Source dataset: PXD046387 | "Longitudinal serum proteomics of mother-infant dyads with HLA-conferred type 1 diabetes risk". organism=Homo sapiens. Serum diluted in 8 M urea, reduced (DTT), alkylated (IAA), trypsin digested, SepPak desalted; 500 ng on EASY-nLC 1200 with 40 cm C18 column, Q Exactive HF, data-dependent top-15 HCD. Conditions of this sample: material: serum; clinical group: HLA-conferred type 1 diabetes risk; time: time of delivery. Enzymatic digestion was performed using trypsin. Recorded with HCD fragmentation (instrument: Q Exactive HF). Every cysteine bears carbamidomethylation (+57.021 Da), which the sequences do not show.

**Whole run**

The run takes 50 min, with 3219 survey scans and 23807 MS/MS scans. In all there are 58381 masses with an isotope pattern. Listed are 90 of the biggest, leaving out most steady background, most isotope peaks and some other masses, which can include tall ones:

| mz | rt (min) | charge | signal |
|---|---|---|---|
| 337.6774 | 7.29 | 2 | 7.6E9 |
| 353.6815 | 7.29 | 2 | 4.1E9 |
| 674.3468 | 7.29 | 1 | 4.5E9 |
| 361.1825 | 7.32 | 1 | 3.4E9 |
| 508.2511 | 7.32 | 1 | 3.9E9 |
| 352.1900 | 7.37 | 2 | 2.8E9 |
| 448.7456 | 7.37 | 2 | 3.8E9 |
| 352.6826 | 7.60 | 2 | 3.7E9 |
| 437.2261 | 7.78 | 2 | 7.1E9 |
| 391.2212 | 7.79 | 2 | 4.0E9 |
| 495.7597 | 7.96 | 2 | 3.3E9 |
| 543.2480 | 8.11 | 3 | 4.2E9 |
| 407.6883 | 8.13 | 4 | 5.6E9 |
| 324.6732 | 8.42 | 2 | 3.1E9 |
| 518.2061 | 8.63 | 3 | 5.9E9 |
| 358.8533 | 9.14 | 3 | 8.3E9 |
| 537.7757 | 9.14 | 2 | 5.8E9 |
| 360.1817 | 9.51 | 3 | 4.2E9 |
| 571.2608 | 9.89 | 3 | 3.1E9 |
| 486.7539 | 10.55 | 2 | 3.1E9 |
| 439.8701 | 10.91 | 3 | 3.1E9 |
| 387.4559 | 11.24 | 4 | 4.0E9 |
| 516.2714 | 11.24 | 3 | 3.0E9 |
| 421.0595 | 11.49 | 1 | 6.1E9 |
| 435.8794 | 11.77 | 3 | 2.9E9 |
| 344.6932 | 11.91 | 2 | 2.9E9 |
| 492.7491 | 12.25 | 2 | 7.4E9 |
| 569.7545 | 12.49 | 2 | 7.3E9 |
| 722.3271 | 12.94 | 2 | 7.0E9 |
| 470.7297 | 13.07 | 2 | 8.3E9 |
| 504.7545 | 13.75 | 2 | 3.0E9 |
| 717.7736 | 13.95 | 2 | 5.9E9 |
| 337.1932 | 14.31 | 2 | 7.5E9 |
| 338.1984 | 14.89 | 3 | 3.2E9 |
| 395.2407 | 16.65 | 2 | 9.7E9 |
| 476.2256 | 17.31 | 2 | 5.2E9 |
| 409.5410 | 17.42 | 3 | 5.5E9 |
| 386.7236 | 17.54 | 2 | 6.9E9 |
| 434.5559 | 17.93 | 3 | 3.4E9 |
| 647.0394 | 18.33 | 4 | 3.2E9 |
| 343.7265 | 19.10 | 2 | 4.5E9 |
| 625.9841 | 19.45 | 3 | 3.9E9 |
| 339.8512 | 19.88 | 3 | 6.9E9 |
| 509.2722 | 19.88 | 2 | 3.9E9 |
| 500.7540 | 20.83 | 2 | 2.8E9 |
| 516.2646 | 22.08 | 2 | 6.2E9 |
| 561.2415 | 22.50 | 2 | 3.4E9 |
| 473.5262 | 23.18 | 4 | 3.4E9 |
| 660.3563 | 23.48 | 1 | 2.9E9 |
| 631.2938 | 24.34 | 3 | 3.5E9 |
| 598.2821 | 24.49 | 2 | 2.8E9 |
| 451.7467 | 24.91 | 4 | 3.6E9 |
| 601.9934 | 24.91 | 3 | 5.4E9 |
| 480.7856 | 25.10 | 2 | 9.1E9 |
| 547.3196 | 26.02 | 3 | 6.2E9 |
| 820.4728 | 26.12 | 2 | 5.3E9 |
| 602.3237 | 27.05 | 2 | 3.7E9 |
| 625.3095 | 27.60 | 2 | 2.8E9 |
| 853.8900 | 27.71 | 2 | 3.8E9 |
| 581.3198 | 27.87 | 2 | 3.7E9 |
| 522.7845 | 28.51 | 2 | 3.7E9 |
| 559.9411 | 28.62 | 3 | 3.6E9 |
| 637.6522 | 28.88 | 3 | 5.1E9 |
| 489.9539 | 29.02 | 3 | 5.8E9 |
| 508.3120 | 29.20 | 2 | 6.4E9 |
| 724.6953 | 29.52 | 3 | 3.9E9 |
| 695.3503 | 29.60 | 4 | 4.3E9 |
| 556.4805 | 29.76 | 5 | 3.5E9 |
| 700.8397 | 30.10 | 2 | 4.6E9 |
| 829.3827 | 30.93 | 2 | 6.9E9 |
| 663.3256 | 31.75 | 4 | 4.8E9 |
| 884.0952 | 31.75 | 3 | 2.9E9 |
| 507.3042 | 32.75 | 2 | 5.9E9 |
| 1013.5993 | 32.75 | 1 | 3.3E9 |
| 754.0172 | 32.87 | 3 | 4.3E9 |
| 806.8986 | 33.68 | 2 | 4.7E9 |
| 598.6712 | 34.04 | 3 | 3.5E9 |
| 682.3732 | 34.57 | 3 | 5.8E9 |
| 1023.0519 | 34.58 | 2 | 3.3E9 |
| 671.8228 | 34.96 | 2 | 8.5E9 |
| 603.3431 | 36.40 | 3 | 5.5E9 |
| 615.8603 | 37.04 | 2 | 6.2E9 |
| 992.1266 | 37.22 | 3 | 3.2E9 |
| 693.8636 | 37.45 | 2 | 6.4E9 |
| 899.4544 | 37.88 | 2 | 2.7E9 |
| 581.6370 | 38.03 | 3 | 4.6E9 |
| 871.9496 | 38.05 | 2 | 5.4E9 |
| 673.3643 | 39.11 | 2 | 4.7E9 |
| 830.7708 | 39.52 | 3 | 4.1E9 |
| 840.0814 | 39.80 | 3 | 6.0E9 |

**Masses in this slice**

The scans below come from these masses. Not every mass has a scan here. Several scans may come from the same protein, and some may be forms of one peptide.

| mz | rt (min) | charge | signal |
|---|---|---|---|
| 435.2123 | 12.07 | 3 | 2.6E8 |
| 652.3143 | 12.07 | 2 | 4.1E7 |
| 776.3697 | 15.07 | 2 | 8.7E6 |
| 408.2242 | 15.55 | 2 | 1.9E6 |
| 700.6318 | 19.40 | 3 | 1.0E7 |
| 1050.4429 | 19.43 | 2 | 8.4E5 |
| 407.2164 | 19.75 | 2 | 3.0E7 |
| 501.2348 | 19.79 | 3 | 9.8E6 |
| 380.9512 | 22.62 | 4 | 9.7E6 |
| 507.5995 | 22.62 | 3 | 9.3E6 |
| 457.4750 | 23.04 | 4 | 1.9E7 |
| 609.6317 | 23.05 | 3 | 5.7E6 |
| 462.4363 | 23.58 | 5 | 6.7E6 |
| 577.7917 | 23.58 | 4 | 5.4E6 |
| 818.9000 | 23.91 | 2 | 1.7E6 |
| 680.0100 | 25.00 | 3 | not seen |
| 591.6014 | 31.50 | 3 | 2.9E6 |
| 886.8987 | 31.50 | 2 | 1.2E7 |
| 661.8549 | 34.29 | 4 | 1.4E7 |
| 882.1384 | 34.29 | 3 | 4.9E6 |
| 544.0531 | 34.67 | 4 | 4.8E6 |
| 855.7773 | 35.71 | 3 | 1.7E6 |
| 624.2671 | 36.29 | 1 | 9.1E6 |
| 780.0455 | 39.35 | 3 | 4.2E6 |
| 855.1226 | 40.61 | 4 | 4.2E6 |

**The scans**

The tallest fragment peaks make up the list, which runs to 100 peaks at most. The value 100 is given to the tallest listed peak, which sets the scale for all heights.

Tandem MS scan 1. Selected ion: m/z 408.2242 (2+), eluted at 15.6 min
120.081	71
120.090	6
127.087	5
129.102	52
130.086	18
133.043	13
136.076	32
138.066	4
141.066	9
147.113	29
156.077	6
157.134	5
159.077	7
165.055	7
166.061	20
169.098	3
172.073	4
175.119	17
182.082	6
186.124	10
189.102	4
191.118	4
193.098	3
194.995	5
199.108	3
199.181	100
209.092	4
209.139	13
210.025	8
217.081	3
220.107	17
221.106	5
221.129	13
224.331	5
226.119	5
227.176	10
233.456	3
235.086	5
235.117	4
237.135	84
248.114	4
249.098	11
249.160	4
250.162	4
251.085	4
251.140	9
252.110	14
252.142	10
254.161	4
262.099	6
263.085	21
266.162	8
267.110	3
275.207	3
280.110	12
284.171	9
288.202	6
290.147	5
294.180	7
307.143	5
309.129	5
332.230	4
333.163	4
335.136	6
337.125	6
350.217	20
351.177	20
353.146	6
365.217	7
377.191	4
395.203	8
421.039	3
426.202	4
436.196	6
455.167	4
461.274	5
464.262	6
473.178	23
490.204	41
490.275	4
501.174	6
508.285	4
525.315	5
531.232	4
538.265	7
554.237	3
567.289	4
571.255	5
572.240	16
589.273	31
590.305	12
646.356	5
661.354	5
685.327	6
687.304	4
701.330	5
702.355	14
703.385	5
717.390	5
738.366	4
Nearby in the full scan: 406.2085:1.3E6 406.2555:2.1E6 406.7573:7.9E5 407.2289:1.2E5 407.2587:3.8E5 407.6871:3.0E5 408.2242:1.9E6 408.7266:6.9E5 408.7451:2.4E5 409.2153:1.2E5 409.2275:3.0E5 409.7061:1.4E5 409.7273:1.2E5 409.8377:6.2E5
Candidate: LIVHNGY (95%)
Labelled peaks: 182.082 is y1; 353.146 is y3; 490.204 is y4; 589.273 is y5; 702.355 is y6; 227.176 is b2; 335.136 is y3-H2O; 473.178 is y4-NH3; 572.240 is y5-NH3; 685.327 is y6-NH3; 199.181 is a2; 309.129 is int(HNG); 350.217 is int(IVH); 351.177 is int(VHN); 464.262 is int(IVHN); 136.076 is imm(Y)

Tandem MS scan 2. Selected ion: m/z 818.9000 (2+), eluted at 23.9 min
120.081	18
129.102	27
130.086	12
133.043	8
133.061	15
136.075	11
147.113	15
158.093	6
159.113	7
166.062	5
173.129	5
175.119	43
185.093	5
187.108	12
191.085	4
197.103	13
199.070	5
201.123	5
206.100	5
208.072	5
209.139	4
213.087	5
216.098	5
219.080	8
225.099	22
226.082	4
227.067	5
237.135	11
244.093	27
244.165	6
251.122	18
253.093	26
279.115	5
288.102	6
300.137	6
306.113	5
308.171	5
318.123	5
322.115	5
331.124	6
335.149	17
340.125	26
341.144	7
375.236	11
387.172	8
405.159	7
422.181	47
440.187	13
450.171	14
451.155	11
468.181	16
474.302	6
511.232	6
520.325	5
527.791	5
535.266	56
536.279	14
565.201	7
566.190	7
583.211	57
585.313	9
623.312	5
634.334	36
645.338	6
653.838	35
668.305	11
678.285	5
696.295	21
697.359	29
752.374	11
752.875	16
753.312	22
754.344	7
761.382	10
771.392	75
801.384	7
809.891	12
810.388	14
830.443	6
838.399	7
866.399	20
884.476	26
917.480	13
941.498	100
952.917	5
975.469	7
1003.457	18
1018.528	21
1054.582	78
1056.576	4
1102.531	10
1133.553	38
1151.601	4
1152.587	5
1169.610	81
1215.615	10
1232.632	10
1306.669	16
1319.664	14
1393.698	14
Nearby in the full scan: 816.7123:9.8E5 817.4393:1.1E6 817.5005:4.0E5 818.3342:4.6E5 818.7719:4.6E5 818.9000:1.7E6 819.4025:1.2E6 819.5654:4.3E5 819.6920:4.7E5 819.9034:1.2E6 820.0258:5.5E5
Candidate: DQSHDLGLHVLSCR (99%)
Labelled peaks: 175.119 is y1; 335.149 is y2; 422.181 is y3; 535.266 is y4; 634.334 is y5; 771.392 is y6; 884.476 is y7; 941.498 is y8; 1054.582 is y9; 527.791 is y9++; 1169.610 is y10; 585.313 is y10++; 1306.669 is y11; 653.838 is y11++; 1393.698 is y12; 697.359 is y12++; 761.382 is y13++; 244.093 is b2; 331.124 is b3; 468.181 is b4; 583.211 is b5; 696.295 is b6; 753.312 is b7; 866.399 is b8; 1003.457 is b9; 1102.531 is b10; 1215.615 is b11; 158.093 is y1-NH3; 318.123 is y2-NH3; 405.159 is y3-NH3; 1151.601 is y10-H2O; 1152.587 is y10-NH3; 752.374 is y13-H2O++; 752.875 is y13-NH3++; 226.082 is b2-H2O; 227.067 is b2-NH3; 450.171 is b4-H2O; 451.155 is b4-NH3; 565.201 is b5-H2O; 678.285 is b6-H2O; 216.098 is a2; 440.187 is a4; 838.399 is a8; 975.469 is a9; 809.891 is p-H2O++; 810.388 is p-NH3++; 173.129 is int(LS-CO); 197.103 is int(SH-CO); 201.123 is int(LS); 209.139 is int(HV-CO); 225.099 is int(SH); 237.135 is int(HV); 253.093 is int(HD); 308.171 is int(GLH); 322.115 is int(SHD-H2O); 340.125 is int(SHD); 133.043 is imm(C(cam))

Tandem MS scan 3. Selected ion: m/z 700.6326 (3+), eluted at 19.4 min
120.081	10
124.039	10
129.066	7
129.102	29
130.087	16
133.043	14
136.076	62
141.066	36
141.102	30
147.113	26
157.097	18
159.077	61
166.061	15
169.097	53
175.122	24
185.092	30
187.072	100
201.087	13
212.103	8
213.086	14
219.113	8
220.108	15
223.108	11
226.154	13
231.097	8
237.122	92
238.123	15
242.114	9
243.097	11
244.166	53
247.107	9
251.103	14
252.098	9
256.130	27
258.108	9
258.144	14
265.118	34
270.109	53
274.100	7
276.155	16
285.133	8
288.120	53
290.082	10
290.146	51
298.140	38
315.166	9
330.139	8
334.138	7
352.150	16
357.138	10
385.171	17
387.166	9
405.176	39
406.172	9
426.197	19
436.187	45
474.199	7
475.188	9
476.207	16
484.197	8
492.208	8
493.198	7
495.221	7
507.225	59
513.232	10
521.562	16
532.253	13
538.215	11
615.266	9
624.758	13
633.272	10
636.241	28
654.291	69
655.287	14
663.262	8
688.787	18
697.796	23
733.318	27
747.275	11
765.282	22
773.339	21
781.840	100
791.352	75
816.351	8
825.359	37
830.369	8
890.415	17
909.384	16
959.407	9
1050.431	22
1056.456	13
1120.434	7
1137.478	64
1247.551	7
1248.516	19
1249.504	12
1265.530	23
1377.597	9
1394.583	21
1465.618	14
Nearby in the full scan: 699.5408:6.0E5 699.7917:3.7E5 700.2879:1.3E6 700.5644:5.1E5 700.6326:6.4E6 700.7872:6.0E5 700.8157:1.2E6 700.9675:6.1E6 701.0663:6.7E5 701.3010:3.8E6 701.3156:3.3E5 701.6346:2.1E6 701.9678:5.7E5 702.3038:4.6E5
Candidate: GETYSPAEQSCVHFACEK (99%)
Labelled peaks: 147.113 is y1; 276.155 is y2; 436.187 is y3; 507.225 is y4; 654.291 is y5; 791.352 is y6; 890.415 is y7; 1137.478 is y9; 1265.530 is y10; 633.272 is y10++; 1394.583 is y11; 697.796 is y11++; 1465.618 is y12; 733.318 is y12++; 781.840 is y13++; 825.359 is y14++; 187.072 is b2; 288.120 is b3; 538.215 is b5; 1050.431 is b10; 129.102 is y1-H2O; 130.087 is y1-NH3; 258.144 is y2-H2O; 773.339 is y6-H2O; 1248.516 is y10-NH3; 624.758 is y10-NH3++; 688.787 is y11-H2O++; 816.351 is y14-H2O++; 270.109 is b3-H2O; 159.077 is a2; 141.102 is int(PA-CO); 157.097 is int(SP-CO); 169.097 is int(PA); 185.092 is int(SP); 201.087 is int(AE); 213.086 is int(ET-H2O); 219.113 is int(FA); 223.108 is int(YS-CO); 231.097 is int(ET); 237.122 is int(TY-CO); 247.107 is int(TY-H2O); 251.103 is int(YS); 256.130 is int(SPA); 258.108 is int(EQ); 265.118 is int(TY); 285.133 is int(HF); 290.082 is int(CE); 298.140 is int(PAE); 334.138 is int(TYS-H2O); 352.150 is int(TYS); 385.171 is int(SPAE); 426.197 is int(PAEQ); 484.197 is int(SCVH); 513.232 is int(PAEQS); 120.081 is imm(F); 133.043 is imm(C(cam)); 136.076 is imm(Y)

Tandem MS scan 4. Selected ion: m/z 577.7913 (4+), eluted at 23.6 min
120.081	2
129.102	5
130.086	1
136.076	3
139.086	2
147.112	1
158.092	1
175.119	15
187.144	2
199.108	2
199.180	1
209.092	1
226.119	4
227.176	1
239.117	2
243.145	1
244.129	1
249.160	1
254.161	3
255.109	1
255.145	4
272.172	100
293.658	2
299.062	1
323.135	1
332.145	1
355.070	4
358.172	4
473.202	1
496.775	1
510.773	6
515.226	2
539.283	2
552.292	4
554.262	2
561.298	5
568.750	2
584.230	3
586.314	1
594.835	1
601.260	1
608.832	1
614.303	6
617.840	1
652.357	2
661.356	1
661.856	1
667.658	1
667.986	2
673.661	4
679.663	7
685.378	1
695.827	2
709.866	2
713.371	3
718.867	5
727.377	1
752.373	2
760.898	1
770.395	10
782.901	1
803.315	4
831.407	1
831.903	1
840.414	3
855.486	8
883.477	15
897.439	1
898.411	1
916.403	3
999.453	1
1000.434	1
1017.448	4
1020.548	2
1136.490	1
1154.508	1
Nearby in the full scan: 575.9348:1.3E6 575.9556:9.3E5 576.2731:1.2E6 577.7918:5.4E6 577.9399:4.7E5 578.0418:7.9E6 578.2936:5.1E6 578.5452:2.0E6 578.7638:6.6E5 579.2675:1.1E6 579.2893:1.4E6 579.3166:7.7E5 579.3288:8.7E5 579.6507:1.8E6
Candidate: DRGWVVGIHTISDQDNKDPR (99%)
Labelled peaks: 175.119 is y1; 272.172 is y2; 614.303 is b5; 713.371 is b6; 770.395 is b7; 883.477 is b8; 1020.548 is b9; 510.773 is b9++; 561.298 is b10++; 617.840 is b11++; 661.356 is b12++; 718.867 is b13++; 782.901 is b14++; 840.414 is b15++; 897.439 is b16++; 679.663 is b18+++; 158.092 is y1-NH3; 254.161 is y2-H2O; 255.145 is y2-NH3; 255.109 is b2-NH3; 552.292 is b10-H2O++; 608.832 is b11-H2O++; 652.357 is b12-H2O++; 709.866 is b13-H2O++; 831.407 is b15-H2O++; 831.903 is b15-NH3++; 586.314 is a5; 685.378 is a6; 855.486 is a8; 243.145 is int(NK); 244.129 is int(KD); 358.172 is int(DNK); 473.202 is int(DNKD); 661.856 is b12++ isotope

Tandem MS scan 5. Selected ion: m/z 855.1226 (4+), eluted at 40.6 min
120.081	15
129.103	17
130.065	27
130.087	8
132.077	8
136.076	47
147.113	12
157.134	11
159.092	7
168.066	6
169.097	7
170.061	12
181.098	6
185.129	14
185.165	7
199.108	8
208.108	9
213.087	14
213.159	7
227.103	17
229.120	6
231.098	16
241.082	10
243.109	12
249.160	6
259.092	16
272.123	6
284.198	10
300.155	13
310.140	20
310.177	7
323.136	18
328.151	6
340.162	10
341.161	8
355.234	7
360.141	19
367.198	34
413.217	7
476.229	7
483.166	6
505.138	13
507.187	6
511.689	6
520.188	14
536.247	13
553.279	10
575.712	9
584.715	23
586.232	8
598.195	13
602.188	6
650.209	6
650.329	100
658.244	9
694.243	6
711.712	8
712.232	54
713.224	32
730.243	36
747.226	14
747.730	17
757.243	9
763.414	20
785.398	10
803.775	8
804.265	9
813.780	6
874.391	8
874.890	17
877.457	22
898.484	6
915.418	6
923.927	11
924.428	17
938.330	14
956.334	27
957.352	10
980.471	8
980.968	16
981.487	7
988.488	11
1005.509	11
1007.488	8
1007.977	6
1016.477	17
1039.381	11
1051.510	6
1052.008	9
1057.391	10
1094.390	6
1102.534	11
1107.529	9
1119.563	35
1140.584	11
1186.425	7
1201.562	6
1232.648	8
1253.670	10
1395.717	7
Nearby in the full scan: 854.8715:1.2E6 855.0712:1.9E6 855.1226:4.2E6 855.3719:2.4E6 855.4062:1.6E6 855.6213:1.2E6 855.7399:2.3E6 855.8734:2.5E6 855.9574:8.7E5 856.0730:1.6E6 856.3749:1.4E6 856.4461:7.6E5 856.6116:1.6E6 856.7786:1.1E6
Candidate: not identified

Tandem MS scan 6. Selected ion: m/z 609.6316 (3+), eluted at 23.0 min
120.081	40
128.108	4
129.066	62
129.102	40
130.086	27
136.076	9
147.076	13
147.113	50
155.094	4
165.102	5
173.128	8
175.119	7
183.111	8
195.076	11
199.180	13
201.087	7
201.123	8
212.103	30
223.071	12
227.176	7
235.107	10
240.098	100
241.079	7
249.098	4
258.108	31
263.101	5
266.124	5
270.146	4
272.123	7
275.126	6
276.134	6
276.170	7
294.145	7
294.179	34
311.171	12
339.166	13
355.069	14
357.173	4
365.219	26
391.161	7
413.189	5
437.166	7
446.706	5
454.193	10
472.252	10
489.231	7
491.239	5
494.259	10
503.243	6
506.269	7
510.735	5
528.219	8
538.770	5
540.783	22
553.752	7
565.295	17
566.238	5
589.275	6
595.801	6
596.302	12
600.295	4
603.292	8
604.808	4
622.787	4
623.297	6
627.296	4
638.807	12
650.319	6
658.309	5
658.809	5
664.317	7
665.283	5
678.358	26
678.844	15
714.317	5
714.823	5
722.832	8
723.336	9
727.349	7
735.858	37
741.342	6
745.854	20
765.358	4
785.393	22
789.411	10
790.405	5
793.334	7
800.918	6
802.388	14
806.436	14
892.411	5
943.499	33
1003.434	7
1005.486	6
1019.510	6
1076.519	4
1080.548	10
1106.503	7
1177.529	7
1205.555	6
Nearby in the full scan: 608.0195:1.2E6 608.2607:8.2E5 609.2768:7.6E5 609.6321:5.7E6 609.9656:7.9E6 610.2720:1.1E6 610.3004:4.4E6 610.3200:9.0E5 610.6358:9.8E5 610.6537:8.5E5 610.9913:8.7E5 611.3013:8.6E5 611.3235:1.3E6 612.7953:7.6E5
Candidate: EQVDFQHHQLAEAFK (99%)
Labelled peaks: 147.113 is y1; 294.179 is y2; 365.219 is y3; 183.111 is y3++; 494.259 is y4; 565.295 is y5; 806.436 is y7; 943.499 is y8; 472.252 is y8++; 1080.548 is y9; 540.783 is y9++; 604.808 is y10++; 678.358 is y11++; 735.858 is y12++; 785.393 is y13++; 258.108 is b2; 357.173 is b3; 129.102 is y1-H2O; 130.086 is y1-NH3; 276.170 is y2-H2O; 789.411 is y7-NH3; 595.801 is y10-H2O++; 596.302 is y10-NH3++; 727.349 is y12-NH3++; 240.098 is b2-H2O; 241.079 is b2-NH3; 339.166 is b3-H2O; 454.193 is b4-H2O; 1003.434 is b8-H2O; 622.787 is b10-H2O++; 658.309 is b11-H2O++; 658.809 is b11-NH3++; 722.832 is b12-H2O++; 723.336 is b12-NH3++; 201.087 is int(AE); 235.107 is int(DF-CO); 263.101 is int(DF); 266.124 is int(QH); 272.123 is int(AEA); 275.126 is int(HH); 276.134 is int(FQ); 391.161 is int(DFQ); 413.189 is int(FQH); 528.219 is int(DFQH); 120.081 is imm(F)

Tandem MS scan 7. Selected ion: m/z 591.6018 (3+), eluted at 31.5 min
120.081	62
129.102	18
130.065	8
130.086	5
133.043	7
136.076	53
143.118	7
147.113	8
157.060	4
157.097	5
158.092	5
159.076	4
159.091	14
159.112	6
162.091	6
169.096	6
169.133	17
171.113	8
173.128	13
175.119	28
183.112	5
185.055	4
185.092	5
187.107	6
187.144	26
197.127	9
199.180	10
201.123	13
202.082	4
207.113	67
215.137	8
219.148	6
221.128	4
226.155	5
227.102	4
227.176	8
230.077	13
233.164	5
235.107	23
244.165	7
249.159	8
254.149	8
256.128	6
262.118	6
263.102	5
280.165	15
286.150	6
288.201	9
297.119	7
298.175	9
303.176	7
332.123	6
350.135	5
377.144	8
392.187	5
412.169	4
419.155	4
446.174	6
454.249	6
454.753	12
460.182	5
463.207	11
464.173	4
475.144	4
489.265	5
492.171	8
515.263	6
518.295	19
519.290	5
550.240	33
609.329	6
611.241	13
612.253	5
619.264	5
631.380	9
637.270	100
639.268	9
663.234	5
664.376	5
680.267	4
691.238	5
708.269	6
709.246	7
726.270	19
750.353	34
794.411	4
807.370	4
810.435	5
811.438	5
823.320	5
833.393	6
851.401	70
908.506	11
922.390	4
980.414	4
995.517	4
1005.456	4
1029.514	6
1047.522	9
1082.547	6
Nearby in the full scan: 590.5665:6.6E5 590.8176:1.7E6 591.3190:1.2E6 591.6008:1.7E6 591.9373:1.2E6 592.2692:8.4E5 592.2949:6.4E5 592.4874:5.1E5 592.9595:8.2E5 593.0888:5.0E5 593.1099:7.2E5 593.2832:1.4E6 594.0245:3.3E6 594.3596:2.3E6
Candidate: SFDNFDPVTLSSCQR (99%)
Labelled peaks: 175.119 is y1; 303.176 is y2; 463.207 is y3; 550.240 is y4; 637.270 is y5; 750.353 is y6; 851.401 is y7; 1047.522 is y9; 235.107 is b2; 350.135 is b3; 464.173 is b4; 611.241 is b5; 726.270 is b6; 823.320 is b7; 922.390 is b8; 158.092 is y1-NH3; 286.150 is y2-NH3; 619.264 is y5-H2O; 833.393 is y7-H2O; 1029.514 is y9-H2O; 515.263 is y9-H2O++; 332.123 is b3-H2O; 709.246 is b6-NH3; 207.113 is a2; 169.133 is int(PV-CO); 173.128 is int(VT-CO); 183.112 is int(VT-H2O); 187.144 is int(TL-CO); 197.127 is int(PV); 201.123 is int(VT); 202.082 is int(DN-CO); 215.137 is int(TL); 230.077 is int(DN); 262.118 is int(NF); 263.102 is int(FD); 280.165 is int(PVT-H2O); 298.175 is int(PVT); 377.144 is int(FDN); 492.171 is int(DNFD); 120.081 is imm(F); 133.043 is imm(C(cam))

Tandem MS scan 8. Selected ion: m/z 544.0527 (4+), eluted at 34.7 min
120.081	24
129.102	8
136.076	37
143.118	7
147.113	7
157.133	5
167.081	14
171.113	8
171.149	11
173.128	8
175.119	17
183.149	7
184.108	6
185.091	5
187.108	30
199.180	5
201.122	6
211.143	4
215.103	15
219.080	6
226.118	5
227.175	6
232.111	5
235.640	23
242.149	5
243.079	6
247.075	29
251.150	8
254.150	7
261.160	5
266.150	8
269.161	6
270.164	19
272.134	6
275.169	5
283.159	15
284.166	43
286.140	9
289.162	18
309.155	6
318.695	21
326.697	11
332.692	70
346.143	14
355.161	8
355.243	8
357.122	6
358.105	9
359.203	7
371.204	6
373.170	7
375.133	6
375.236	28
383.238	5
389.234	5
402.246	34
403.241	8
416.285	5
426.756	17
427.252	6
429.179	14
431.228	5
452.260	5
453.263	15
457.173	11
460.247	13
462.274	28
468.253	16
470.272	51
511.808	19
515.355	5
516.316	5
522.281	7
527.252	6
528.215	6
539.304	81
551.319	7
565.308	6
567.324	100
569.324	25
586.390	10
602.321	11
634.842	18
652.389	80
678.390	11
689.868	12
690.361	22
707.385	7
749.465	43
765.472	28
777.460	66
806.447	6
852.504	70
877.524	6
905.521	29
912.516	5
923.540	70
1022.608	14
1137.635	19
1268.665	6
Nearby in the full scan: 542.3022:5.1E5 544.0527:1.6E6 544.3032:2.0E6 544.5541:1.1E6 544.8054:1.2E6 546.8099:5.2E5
Candidate: VVRDPPLQMDVASILHLNR (99%)
Labelled peaks: 175.119 is y1; 289.162 is y2; 402.246 is y3; 539.304 is y4; 652.389 is y5; 326.697 is y5++; 765.472 is y6; 383.238 is y6++; 852.504 is y7; 426.756 is y7++; 923.540 is y8; 462.274 is y8++; 1022.608 is y9; 511.808 is y9++; 1137.635 is y10; 569.324 is y10++; 1268.665 is y11; 634.842 is y11++; 355.243 is b3; 470.272 is b4; 235.640 is b4++; 567.324 is b5; 284.166 is b5++; 332.692 is b6++; 777.460 is b7; 389.234 is b7++; 905.521 is b8; 453.263 is b8++; 272.134 is y2-NH3; 522.281 is y4-NH3; 689.868 is y12-H2O++; 690.361 is y12-NH3++; 452.260 is b4-H2O; 171.149 is a2; 749.465 is a7; 877.524 is a8; 143.118 is int(VA-CO); 171.113 is int(VA); 173.128 is int(SI-CO); 183.149 is int(PL-CO); 187.108 is int(DV-CO); 199.180 is int(IL-CO); 201.122 is int(SI); 211.143 is int(PL); 215.103 is int(DV); 219.080 is int(MD-CO); 227.175 is int(IL); 242.149 is int(LQ); 247.075 is int(MD); 251.150 is int(LH); 286.140 is int(DVA); 346.143 is int(MDV); 371.204 is int(VRD); 373.170 is int(DVAS); 375.133 is int(QMD); 468.253 is int(VRDP)

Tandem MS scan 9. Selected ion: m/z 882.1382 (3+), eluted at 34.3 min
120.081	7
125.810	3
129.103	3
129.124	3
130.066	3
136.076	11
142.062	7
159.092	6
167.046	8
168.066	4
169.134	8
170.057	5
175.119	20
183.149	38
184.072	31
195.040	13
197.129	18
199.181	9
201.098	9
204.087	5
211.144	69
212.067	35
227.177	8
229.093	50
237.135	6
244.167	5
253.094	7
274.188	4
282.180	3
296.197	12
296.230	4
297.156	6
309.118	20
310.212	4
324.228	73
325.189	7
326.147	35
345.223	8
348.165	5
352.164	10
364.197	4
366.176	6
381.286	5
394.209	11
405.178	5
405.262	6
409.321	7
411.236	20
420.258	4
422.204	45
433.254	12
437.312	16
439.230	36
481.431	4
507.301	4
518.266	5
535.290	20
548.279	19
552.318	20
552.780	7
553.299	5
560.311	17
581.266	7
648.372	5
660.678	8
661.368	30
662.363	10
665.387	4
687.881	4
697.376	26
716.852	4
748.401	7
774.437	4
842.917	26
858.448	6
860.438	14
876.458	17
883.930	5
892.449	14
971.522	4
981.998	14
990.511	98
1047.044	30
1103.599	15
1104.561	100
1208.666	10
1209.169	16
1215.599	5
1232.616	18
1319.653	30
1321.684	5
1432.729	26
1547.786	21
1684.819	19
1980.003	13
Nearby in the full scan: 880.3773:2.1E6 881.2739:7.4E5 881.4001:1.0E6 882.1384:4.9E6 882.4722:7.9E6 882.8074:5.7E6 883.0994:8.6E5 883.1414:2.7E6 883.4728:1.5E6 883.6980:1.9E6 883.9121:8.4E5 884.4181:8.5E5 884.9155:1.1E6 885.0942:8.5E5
Candidate: NNPLIIPVVHDLSQPFYHSQAVR (99%)
Labelled peaks: 175.119 is y1; 274.188 is y2; 345.223 is y3; 560.311 is y5; 697.376 is y6; 860.438 is y7; 1104.561 is y9; 552.780 is y9++; 1232.616 is y10; 1319.653 is y11; 1432.729 is y12; 1684.819 is y14; 842.917 is y14++; 892.449 is y15++; 1980.003 is y17; 990.511 is y17++; 1047.044 is y18++; 1103.599 is y19++; 1208.666 is y21++; 229.093 is b2; 326.147 is b3; 439.230 is b4; 552.318 is b5; 1215.599 is y10-NH3; 883.930 is y15-NH3++; 981.998 is y17-NH3++; 212.067 is b2-NH3; 309.118 is b3-NH3; 422.204 is b4-NH3; 535.290 is b5-NH3; 648.372 is b6-NH3; 201.098 is a2; 411.236 is a4; 876.458 is p-NH3+++; 169.134 is int(PV-CO); 183.149 is int(PL-CO); 197.129 is int(PV); 199.181 is int(LI-CO); 211.144 is int(PL); 227.177 is int(LI); 237.135 is int(VH); 253.094 is int(HD); 296.197 is int(PVV); 310.212 is int(IPV); 324.228 is int(PLI); 325.189 is int(NPL); 352.164 is int(VHD); 366.176 is int(HDL); 433.254 is int(PVVH); 437.312 is int(PLII); 661.368 is int(PVVHDL); 120.081 is imm(F); 136.076 is imm(Y); 1209.169 is y21++ isotope

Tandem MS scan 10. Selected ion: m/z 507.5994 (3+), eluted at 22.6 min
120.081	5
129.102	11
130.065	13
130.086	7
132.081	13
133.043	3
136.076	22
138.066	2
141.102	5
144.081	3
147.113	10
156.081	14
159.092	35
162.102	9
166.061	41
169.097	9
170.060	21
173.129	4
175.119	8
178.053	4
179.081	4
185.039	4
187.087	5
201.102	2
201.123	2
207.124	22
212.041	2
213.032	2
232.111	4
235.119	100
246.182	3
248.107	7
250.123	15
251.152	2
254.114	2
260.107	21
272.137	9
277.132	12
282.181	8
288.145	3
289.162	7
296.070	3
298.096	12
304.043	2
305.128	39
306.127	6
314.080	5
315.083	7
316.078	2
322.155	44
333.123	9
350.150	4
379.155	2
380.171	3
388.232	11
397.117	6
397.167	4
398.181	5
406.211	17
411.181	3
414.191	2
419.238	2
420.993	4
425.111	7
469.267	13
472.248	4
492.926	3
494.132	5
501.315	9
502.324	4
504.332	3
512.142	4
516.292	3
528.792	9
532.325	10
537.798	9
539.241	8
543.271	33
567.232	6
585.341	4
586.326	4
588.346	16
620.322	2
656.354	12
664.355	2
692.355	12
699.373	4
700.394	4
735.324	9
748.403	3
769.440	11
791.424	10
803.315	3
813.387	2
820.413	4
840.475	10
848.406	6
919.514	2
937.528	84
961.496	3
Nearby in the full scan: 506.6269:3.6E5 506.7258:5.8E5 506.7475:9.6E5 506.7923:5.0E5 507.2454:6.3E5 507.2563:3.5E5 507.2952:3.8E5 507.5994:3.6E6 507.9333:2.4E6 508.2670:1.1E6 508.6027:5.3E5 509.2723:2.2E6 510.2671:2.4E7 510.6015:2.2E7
Candidate: WYPHPALIHCVK (99%)
Labelled peaks: 147.113 is y1; 246.182 is y2; 406.211 is y3; 543.271 is y4; 272.137 is y4++; 656.354 is y5; 769.440 is y6; 840.475 is y7; 937.528 is y8; 469.267 is y8++; 537.798 is y9++; 586.326 is y10++; 350.150 is b2; 129.102 is y1-H2O; 130.086 is y1-NH3; 322.155 is a2; 282.181 is int(PAL); 397.167 is int(HCV); 398.181 is int(YPH); 411.181 is int(IHC); 419.238 is int(HPAL); 516.292 is int(PHPAL); 532.325 is int(PALIH); 692.355 is int(PALIHC); 133.043 is imm(C(cam)); 136.076 is imm(Y); 159.092 is imm(W)

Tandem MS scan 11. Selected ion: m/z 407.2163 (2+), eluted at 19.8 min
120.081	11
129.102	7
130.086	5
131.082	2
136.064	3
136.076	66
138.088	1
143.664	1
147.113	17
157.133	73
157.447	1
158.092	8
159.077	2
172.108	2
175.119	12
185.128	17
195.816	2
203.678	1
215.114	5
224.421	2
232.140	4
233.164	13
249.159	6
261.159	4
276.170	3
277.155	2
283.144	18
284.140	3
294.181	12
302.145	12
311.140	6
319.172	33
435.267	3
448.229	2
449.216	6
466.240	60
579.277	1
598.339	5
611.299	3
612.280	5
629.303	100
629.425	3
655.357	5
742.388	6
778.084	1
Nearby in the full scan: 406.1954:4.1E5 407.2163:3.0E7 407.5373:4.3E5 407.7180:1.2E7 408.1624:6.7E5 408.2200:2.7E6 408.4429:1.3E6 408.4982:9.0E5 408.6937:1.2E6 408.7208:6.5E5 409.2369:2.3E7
Candidate: ALYFSGR (99%)
Labelled peaks: 175.119 is y1; 232.140 is y2; 319.172 is y3; 466.240 is y4; 629.303 is y5; 742.388 is y6; 185.128 is b2; 158.092 is y1-NH3; 215.114 is y2-NH3; 302.145 is y3-NH3; 448.229 is y4-H2O; 449.216 is y4-NH3; 611.299 is y5-H2O; 612.280 is y5-NH3; 157.133 is a2; 249.159 is int(LY-CO); 277.155 is int(LY); 283.144 is int(YF-CO); 311.140 is int(YF); 120.081 is imm(F); 136.076 is imm(Y)

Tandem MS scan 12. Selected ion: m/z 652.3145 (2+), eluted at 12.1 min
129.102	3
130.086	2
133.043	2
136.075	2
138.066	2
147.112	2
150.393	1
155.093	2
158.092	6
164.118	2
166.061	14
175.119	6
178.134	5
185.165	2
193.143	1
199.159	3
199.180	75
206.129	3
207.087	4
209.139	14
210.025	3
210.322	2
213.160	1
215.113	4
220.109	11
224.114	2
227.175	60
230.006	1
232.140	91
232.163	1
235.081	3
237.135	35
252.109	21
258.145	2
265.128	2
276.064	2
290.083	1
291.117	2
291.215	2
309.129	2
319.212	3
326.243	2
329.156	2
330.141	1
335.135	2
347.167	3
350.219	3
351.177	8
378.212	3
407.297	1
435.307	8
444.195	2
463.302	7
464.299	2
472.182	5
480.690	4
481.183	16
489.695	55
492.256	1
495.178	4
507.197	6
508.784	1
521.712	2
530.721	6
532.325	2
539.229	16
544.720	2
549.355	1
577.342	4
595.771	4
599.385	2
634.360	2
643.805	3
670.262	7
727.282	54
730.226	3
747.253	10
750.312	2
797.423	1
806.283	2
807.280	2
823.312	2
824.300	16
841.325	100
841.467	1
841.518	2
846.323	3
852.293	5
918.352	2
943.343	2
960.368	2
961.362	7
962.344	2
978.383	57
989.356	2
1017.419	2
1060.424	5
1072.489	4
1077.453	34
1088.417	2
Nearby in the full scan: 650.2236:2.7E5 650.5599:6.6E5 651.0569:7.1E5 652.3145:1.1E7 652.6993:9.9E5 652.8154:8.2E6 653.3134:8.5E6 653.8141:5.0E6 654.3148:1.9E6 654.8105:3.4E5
Against scan 1, the neutral mass is about 488.18 Da heavier. The peaks in common include scan 1's b2. Shifted by that mass: scan 1's y1 to 670.262 (y5 here), y3 to 841.325 (y7 here), y4 to 978.383 (y8 here), y5 to 1077.453 (y9 here).
Candidate: LIVHNGYCDGR (99%)
Labelled peaks: 175.119 is y1; 232.140 is y2; 347.167 is y3; 507.197 is y4; 670.262 is y5; 727.282 is y6; 841.325 is y7; 978.383 is y8; 489.695 is y8++; 1077.453 is y9; 539.229 is y9++; 595.771 is y10++; 227.175 is b2; 326.243 is b3; 463.302 is b4; 577.342 is b5; 634.360 is b6; 797.423 is b7; 1072.489 is b9; 158.092 is y1-NH3; 215.113 is y2-NH3; 329.156 is y3-H2O; 330.141 is y3-NH3; 823.312 is y7-H2O; 824.300 is y7-NH3; 960.368 is y8-H2O; 961.362 is y8-NH3; 480.690 is y8-H2O++; 481.183 is y8-NH3++; 1060.424 is y9-NH3; 530.721 is y9-NH3++; 199.180 is a2; 435.307 is a4; 643.805 is p-NH3++; 185.165 is int(IV-CO); 209.139 is int(VH-CO); 213.160 is int(IV); 224.114 is int(HN-CO); 237.135 is int(VH); 252.109 is int(HN); 276.064 is int(CD); 309.129 is int(HNG); 335.135 is int(NGY); 350.219 is int(IVH); 351.177 is int(VHN); 133.043 is imm(C(cam)); 136.075 is imm(Y)

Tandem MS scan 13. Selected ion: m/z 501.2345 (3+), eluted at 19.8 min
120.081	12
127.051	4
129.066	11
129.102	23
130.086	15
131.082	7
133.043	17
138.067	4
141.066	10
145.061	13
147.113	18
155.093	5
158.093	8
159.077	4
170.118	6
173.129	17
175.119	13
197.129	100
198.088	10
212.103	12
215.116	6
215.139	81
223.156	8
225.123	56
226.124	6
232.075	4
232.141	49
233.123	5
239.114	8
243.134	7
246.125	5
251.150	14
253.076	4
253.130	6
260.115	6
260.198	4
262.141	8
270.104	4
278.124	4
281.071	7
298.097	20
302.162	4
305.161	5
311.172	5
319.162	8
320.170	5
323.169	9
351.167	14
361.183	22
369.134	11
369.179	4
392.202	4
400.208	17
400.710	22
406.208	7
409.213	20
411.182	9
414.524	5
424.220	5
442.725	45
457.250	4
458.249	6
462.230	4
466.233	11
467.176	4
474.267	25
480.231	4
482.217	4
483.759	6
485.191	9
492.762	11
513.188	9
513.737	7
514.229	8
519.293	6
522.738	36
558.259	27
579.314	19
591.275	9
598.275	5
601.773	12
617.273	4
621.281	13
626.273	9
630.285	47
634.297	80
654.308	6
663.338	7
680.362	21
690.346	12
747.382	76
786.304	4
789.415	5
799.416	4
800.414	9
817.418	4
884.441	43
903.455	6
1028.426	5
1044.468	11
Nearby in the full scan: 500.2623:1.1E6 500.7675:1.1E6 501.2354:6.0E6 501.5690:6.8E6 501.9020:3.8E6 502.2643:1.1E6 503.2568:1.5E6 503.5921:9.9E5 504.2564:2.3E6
Candidate: ELGSACHLCLEGR (99%)
Labelled peaks: 175.119 is y1; 232.141 is y2; 361.183 is y3; 474.267 is y4; 634.297 is y5; 747.382 is y6; 884.441 is y7; 442.725 is y7++; 1044.468 is y8; 522.738 is y8++; 558.259 is y9++; 601.773 is y10++; 630.285 is y11++; 243.134 is b2; 1028.426 is b9; 158.093 is y1-NH3; 215.116 is y2-NH3; 617.273 is y5-NH3; 513.737 is y8-H2O++; 514.229 is y8-NH3++; 621.281 is y11-H2O++; 225.123 is b2-H2O; 369.179 is b4-H2O; 215.139 is a2; 127.051 is int(GS-H2O); 131.082 is int(SA-CO); 141.066 is int(SA-H2O); 145.061 is int(GS); 159.077 is int(SA); 223.156 is int(HL-CO); 232.075 is int(AC); 251.150 is int(HL); 270.104 is int(CH-CO); 298.097 is int(CH); 369.134 is int(ACH); 411.182 is int(CHL); 482.217 is int(ACHL); 133.043 is imm(C(cam))

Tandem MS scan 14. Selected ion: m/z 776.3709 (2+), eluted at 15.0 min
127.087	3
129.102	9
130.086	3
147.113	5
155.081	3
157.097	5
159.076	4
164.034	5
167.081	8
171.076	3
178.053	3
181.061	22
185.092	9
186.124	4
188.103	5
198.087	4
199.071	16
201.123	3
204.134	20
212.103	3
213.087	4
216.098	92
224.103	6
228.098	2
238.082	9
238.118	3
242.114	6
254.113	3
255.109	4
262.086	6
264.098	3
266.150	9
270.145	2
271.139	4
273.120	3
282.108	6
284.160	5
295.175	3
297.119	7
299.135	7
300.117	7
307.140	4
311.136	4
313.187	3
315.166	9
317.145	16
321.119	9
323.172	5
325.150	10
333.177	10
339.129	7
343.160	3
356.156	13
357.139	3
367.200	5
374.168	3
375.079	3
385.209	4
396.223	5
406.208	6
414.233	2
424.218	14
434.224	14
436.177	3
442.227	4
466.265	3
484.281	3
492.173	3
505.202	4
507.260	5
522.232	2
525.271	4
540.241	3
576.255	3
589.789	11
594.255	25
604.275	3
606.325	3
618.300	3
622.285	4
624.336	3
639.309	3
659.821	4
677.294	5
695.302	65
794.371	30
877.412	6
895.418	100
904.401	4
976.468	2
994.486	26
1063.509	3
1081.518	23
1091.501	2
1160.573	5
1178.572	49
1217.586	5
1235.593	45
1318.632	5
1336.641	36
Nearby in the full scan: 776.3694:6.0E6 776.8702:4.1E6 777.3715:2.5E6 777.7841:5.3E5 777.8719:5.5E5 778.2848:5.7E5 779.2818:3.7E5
Candidate: SQTGPSVTVTCTEGK (99%)
Labelled peaks: 147.113 is y1; 204.134 is y2; 333.177 is y3; 434.224 is y4; 594.255 is y5; 695.302 is y6; 794.371 is y7; 895.418 is y8; 994.486 is y9; 1081.518 is y10; 1178.572 is y11; 589.789 is y11++; 1235.593 is y12; 618.300 is y12++; 1336.641 is y13; 216.098 is b2; 317.145 is b3; 374.168 is b4; 129.102 is y1-H2O; 130.086 is y1-NH3; 186.124 is y2-H2O; 315.166 is y3-H2O; 677.294 is y6-H2O; 877.412 is y8-H2O; 976.468 is y9-H2O; 1063.509 is y10-H2O; 1217.586 is y12-H2O; 1318.632 is y13-H2O; 659.821 is y13-H2O++; 198.087 is b2-H2O; 199.071 is b2-NH3; 299.135 is b3-H2O; 300.117 is b3-NH3; 356.156 is b4-H2O; 357.139 is b4-NH3; 540.241 is b6-H2O; 639.309 is b7-H2O; 188.103 is a2; 127.087 is int(GP-CO); 155.081 is int(GP); 157.097 is int(PS-CO); 159.076 is int(TG); 167.081 is int(PS-H2O); 185.092 is int(PS); 201.123 is int(VT); 224.103 is int(GPS-H2O); 242.114 is int(GPS); 262.086 is int(TC); 266.150 is int(PSV-H2O); 284.160 is int(PSV); 343.160 is int(TGPS); 385.209 is int(PSVT); 492.173 is int(TCTE)

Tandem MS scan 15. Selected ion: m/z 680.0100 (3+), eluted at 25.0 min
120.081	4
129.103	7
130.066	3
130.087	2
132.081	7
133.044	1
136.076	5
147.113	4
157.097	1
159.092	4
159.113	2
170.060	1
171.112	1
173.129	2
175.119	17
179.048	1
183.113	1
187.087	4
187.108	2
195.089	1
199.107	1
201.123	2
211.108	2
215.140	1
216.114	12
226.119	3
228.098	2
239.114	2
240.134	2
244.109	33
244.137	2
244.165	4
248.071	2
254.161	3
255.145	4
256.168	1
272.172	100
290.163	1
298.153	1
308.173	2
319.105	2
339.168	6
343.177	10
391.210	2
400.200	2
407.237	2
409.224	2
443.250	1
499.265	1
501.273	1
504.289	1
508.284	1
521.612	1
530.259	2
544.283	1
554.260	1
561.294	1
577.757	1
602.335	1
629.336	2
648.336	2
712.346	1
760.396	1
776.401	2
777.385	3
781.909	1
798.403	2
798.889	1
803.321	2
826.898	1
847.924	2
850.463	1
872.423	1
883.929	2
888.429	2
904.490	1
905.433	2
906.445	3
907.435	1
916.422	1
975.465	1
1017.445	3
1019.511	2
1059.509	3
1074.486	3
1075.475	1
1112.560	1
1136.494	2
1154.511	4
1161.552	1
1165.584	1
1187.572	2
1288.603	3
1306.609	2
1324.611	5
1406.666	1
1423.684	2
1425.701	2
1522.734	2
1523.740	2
Candidate: GWVVGIHTISDQDNKDPR via the M+1 peak (99%)
Labelled peaks: 175.119 is y1; 272.172 is y2; 629.336 is y5; 872.423 is y7; 1074.486 is y9; 1187.572 is y10; 1288.603 is y11; 798.403 is y14++; 847.924 is y15++; 244.109 is b2; 343.177 is b3; 499.265 is b5; 850.463 is b8; 1165.584 is b11; 1522.734 is b14; 254.161 is y2-H2O; 255.145 is y2-NH3; 216.114 is a2; 129.103 is int(VG-CO); 157.097 is int(VG); 171.112 is int(GI); 173.129 is int(IS-CO); 183.113 is int(IS-H2O); 201.123 is int(IS); 215.140 is int(TI); 239.114 is int(HT); 256.168 is int(VVG); 308.173 is int(GIH); 409.224 is int(GIHT); 159.092 is imm(W); 1523.740 is b14 isotope

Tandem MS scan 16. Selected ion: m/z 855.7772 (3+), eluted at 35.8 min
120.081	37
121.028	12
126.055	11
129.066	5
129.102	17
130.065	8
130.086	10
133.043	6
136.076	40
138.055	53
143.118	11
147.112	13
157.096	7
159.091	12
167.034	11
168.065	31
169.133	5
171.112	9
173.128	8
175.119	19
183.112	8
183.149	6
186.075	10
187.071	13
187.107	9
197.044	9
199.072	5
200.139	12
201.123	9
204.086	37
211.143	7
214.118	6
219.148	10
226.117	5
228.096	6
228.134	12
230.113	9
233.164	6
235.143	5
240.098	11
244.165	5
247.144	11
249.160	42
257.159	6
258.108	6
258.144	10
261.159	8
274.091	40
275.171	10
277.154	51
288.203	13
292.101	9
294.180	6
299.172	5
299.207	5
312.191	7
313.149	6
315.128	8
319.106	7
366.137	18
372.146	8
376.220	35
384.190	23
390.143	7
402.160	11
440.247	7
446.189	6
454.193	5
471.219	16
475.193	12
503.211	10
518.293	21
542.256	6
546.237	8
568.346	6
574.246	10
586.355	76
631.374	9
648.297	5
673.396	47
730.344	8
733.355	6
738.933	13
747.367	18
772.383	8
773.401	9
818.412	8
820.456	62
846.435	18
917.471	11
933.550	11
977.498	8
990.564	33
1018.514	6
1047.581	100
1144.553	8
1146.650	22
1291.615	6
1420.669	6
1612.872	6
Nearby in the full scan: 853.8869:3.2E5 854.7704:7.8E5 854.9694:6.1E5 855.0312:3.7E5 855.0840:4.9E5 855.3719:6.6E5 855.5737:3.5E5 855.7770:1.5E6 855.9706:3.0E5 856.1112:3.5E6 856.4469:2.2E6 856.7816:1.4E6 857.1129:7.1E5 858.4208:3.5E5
Candidate: LYVN[Deamidated]GAQVATSGEQVGGIFSPLTQK (90%)
Labelled peaks: 147.112 is y1; 275.171 is y2; 586.355 is y5; 820.456 is y7; 990.564 is y9; 1047.581 is y10; 1146.650 is y11; 277.154 is b2; 376.220 is b3; 747.367 is b7; 846.435 is b8; 917.471 is b9; 1018.514 is b10; 1291.615 is b13; 129.102 is y1-H2O; 130.086 is y1-NH3; 257.159 is y2-H2O; 258.144 is y2-NH3; 568.346 is y5-H2O; 730.344 is b7-NH3; 1144.553 is b12-H2O; 249.160 is a2; 129.066 is int(GA); 143.118 is int(VA-CO); 157.096 is int(VG); 171.112 is int(VA); 183.149 is int(PL-CO); 187.071 is int(GE); 200.139 is int(QV-CO); 211.143 is int(PL); 214.118 is int(VGG); 228.134 is int(QV); 230.113 is int(TQ); 233.164 is int(IF-CO); 240.098 is int(EQ-H2O); 258.108 is int(EQ); 261.159 is int(IF); 294.180 is int(PLT-H2O); 299.172 is int(AQV); 312.191 is int(PLT); 315.128 is int(GEQ); 402.160 is int(SGEQ); 440.247 is int(PLTQ); 120.081 is imm(F); 136.076 is imm(Y)

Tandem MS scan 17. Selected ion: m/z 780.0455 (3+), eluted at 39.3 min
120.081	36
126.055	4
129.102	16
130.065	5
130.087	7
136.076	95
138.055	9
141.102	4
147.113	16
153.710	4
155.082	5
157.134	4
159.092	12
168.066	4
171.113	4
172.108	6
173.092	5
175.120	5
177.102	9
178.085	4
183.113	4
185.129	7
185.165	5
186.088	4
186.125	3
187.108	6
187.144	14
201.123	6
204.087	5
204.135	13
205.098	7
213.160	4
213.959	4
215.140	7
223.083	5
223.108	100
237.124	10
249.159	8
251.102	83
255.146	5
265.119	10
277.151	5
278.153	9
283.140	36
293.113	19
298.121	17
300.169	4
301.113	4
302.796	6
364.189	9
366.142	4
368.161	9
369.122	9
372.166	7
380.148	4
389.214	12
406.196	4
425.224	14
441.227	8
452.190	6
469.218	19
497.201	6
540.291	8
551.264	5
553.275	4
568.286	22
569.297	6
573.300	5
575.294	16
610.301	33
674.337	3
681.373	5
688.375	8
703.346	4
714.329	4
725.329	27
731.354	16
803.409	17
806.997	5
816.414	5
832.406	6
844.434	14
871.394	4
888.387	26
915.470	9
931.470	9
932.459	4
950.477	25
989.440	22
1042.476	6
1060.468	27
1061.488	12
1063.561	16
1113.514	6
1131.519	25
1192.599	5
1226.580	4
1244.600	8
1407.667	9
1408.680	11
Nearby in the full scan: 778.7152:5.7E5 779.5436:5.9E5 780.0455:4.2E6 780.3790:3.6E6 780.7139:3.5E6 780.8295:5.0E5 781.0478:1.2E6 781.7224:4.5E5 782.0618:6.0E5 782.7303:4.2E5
Candidate: SYLPGQWVYLAATYDGQFMK (99%)
Labelled peaks: 147.113 is y1; 278.153 is y2; 425.224 is y3; 553.275 is y4; 610.301 is y5; 725.329 is y6; 888.387 is y7; 989.440 is y8; 1060.468 is y9; 1131.519 is y10; 1244.600 is y11; 1407.667 is y12; 251.102 is b2; 364.189 is b3; 832.406 is b7; 931.470 is b8; 129.102 is y1-H2O; 130.087 is y1-NH3; 1042.476 is y9-H2O; 1113.514 is y10-H2O; 1226.580 is y11-H2O; 223.108 is a2; 155.082 is int(PG); 157.134 is int(LA-CO); 173.092 is int(AT); 185.129 is int(LA); 186.088 is int(GQ); 237.124 is int(TY-CO); 265.119 is int(TY); 283.140 is int(PGQ); 301.113 is int(DGQ); 372.166 is int(GQW); 380.148 is int(TYD); 469.218 is int(PGQW); 568.286 is int(PGQWV); 731.354 is int(PGQWVY); 120.081 is imm(F); 136.076 is imm(Y); 159.092 is imm(W); 1408.680 is y12 isotope

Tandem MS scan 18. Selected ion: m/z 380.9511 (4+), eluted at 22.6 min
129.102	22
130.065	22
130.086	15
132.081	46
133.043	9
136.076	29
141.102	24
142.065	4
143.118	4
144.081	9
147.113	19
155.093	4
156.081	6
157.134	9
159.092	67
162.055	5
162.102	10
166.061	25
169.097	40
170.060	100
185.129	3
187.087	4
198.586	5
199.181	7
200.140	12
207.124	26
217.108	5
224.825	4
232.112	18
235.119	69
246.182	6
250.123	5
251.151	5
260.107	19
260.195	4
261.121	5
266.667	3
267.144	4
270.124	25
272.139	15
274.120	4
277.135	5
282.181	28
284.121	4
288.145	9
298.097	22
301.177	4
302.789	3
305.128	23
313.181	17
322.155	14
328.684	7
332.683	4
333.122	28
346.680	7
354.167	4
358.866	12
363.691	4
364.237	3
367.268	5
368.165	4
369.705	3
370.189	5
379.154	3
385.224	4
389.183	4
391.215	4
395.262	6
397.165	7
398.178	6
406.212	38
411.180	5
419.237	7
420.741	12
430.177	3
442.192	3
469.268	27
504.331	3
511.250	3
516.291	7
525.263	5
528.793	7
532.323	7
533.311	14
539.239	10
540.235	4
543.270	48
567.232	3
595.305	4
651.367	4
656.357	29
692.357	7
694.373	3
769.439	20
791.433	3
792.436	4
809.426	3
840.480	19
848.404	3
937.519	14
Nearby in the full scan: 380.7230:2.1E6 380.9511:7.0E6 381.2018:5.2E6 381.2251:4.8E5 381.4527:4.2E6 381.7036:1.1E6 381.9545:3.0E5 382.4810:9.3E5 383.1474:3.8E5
Same neutral mass as scan 10, in a different charge state and at about the same time. Shared peaks include that scan's y3, y4, y4++, y5, y6, y7, y8 and y8++.
Candidate: WYPHPALIHCVK (99%)
Labelled peaks: 147.113 is y1; 246.182 is y2; 406.212 is y3; 543.270 is y4; 272.139 is y4++; 656.357 is y5; 328.684 is y5++; 769.439 is y6; 385.224 is y6++; 840.480 is y7; 420.741 is y7++; 937.519 is y8; 469.268 is y8++; 313.181 is y8+++; 358.866 is y9+++; 391.215 is y10+++; 129.102 is y1-H2O; 130.086 is y1-NH3; 389.183 is y3-NH3; 525.263 is y4-H2O; 322.155 is a2; 282.181 is int(PAL); 364.237 is int(LIH); 395.262 is int(PALI); 397.165 is int(HCV); 411.180 is int(IHC); 419.237 is int(HPAL); 516.291 is int(PHPAL); 532.323 is int(PALIH); 692.357 is int(PALIHC); 133.043 is imm(C(cam)); 136.076 is imm(Y); 159.092 is imm(W)

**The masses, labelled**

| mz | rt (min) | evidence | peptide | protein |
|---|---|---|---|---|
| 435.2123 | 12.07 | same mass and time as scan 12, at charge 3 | LIVHNGYCDGR | RBP4 |
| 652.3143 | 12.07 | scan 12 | LIVHNGYCDGR | RBP4 |
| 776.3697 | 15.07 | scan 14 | SQTGPSVTVTCTEGK | PAPPA |
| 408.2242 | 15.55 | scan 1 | LIVHNGY | RBP4 |
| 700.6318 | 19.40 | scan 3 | GETYSPAEQSCVHFACEK | PAPPA |
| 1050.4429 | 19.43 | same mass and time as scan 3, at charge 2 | GETYSPAEQSCVHFACEK | PAPPA |
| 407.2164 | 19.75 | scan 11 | ALYFSGR | PAPPA |
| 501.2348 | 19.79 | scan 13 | ELGSACHLCLEGR | PAPPA |
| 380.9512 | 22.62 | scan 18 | WYPHPALIHCVK | PAPPA |
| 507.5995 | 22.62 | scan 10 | WYPHPALIHCVK | PAPPA |
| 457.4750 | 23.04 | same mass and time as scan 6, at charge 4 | EQVDFQHHQLAEAFK | PAPPA |
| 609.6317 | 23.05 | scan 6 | EQVDFQHHQLAEAFK | PAPPA |
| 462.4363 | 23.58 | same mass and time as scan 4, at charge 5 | DRGWVVGIHTISDQDNKDPR | PAPPA |
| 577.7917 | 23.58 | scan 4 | DRGWVVGIHTISDQDNKDPR | PAPPA |
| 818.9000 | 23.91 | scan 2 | DQSHDLGLHVLSCR | PAPPA |
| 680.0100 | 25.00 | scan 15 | GWVVGIHTISDQDNKDPR via the M+1 peak | PAPPA |
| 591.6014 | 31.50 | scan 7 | SFDNFDPVTLSSCQR | PAPPA |
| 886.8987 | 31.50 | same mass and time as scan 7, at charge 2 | SFDNFDPVTLSSCQR | PAPPA |
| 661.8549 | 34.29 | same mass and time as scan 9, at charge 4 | NNPLIIPVVHDLSQPFYHSQAVR | PAPPA |
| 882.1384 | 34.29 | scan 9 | NNPLIIPVVHDLSQPFYHSQAVR | PAPPA |
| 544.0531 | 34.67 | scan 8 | VVRDPPLQMDVASILHLNR | PAPPA |
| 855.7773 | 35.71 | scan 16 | LYVN[Deamidated]GAQVATSGEQVGGIFSPLTQK | PAPPA |
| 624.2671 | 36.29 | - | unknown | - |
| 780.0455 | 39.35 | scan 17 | SYLPGQWVYLAATYDGQFMK | PAPPA |
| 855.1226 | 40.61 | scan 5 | unknown | - |

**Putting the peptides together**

- Scans 1 and 12: 2 peptides of Retinol-binding protein 4 (RBP4, P02753). These scans cover residues 185-195 of its 201 residues.
- Scans 2, 3, 4, 6, 7, 8, 9, 10, 11, 13, 14, 15, 16, 17 and 18: 14 peptides of Pappalysin-1 (PAPPA, Q13219). These scans cover residues 96-102, 150-169, 190-234, 373-387, 705-717, 888-906, 1127-1163, 1180-1212, 1259-1273 and 1545-1556 of its 1627 residues.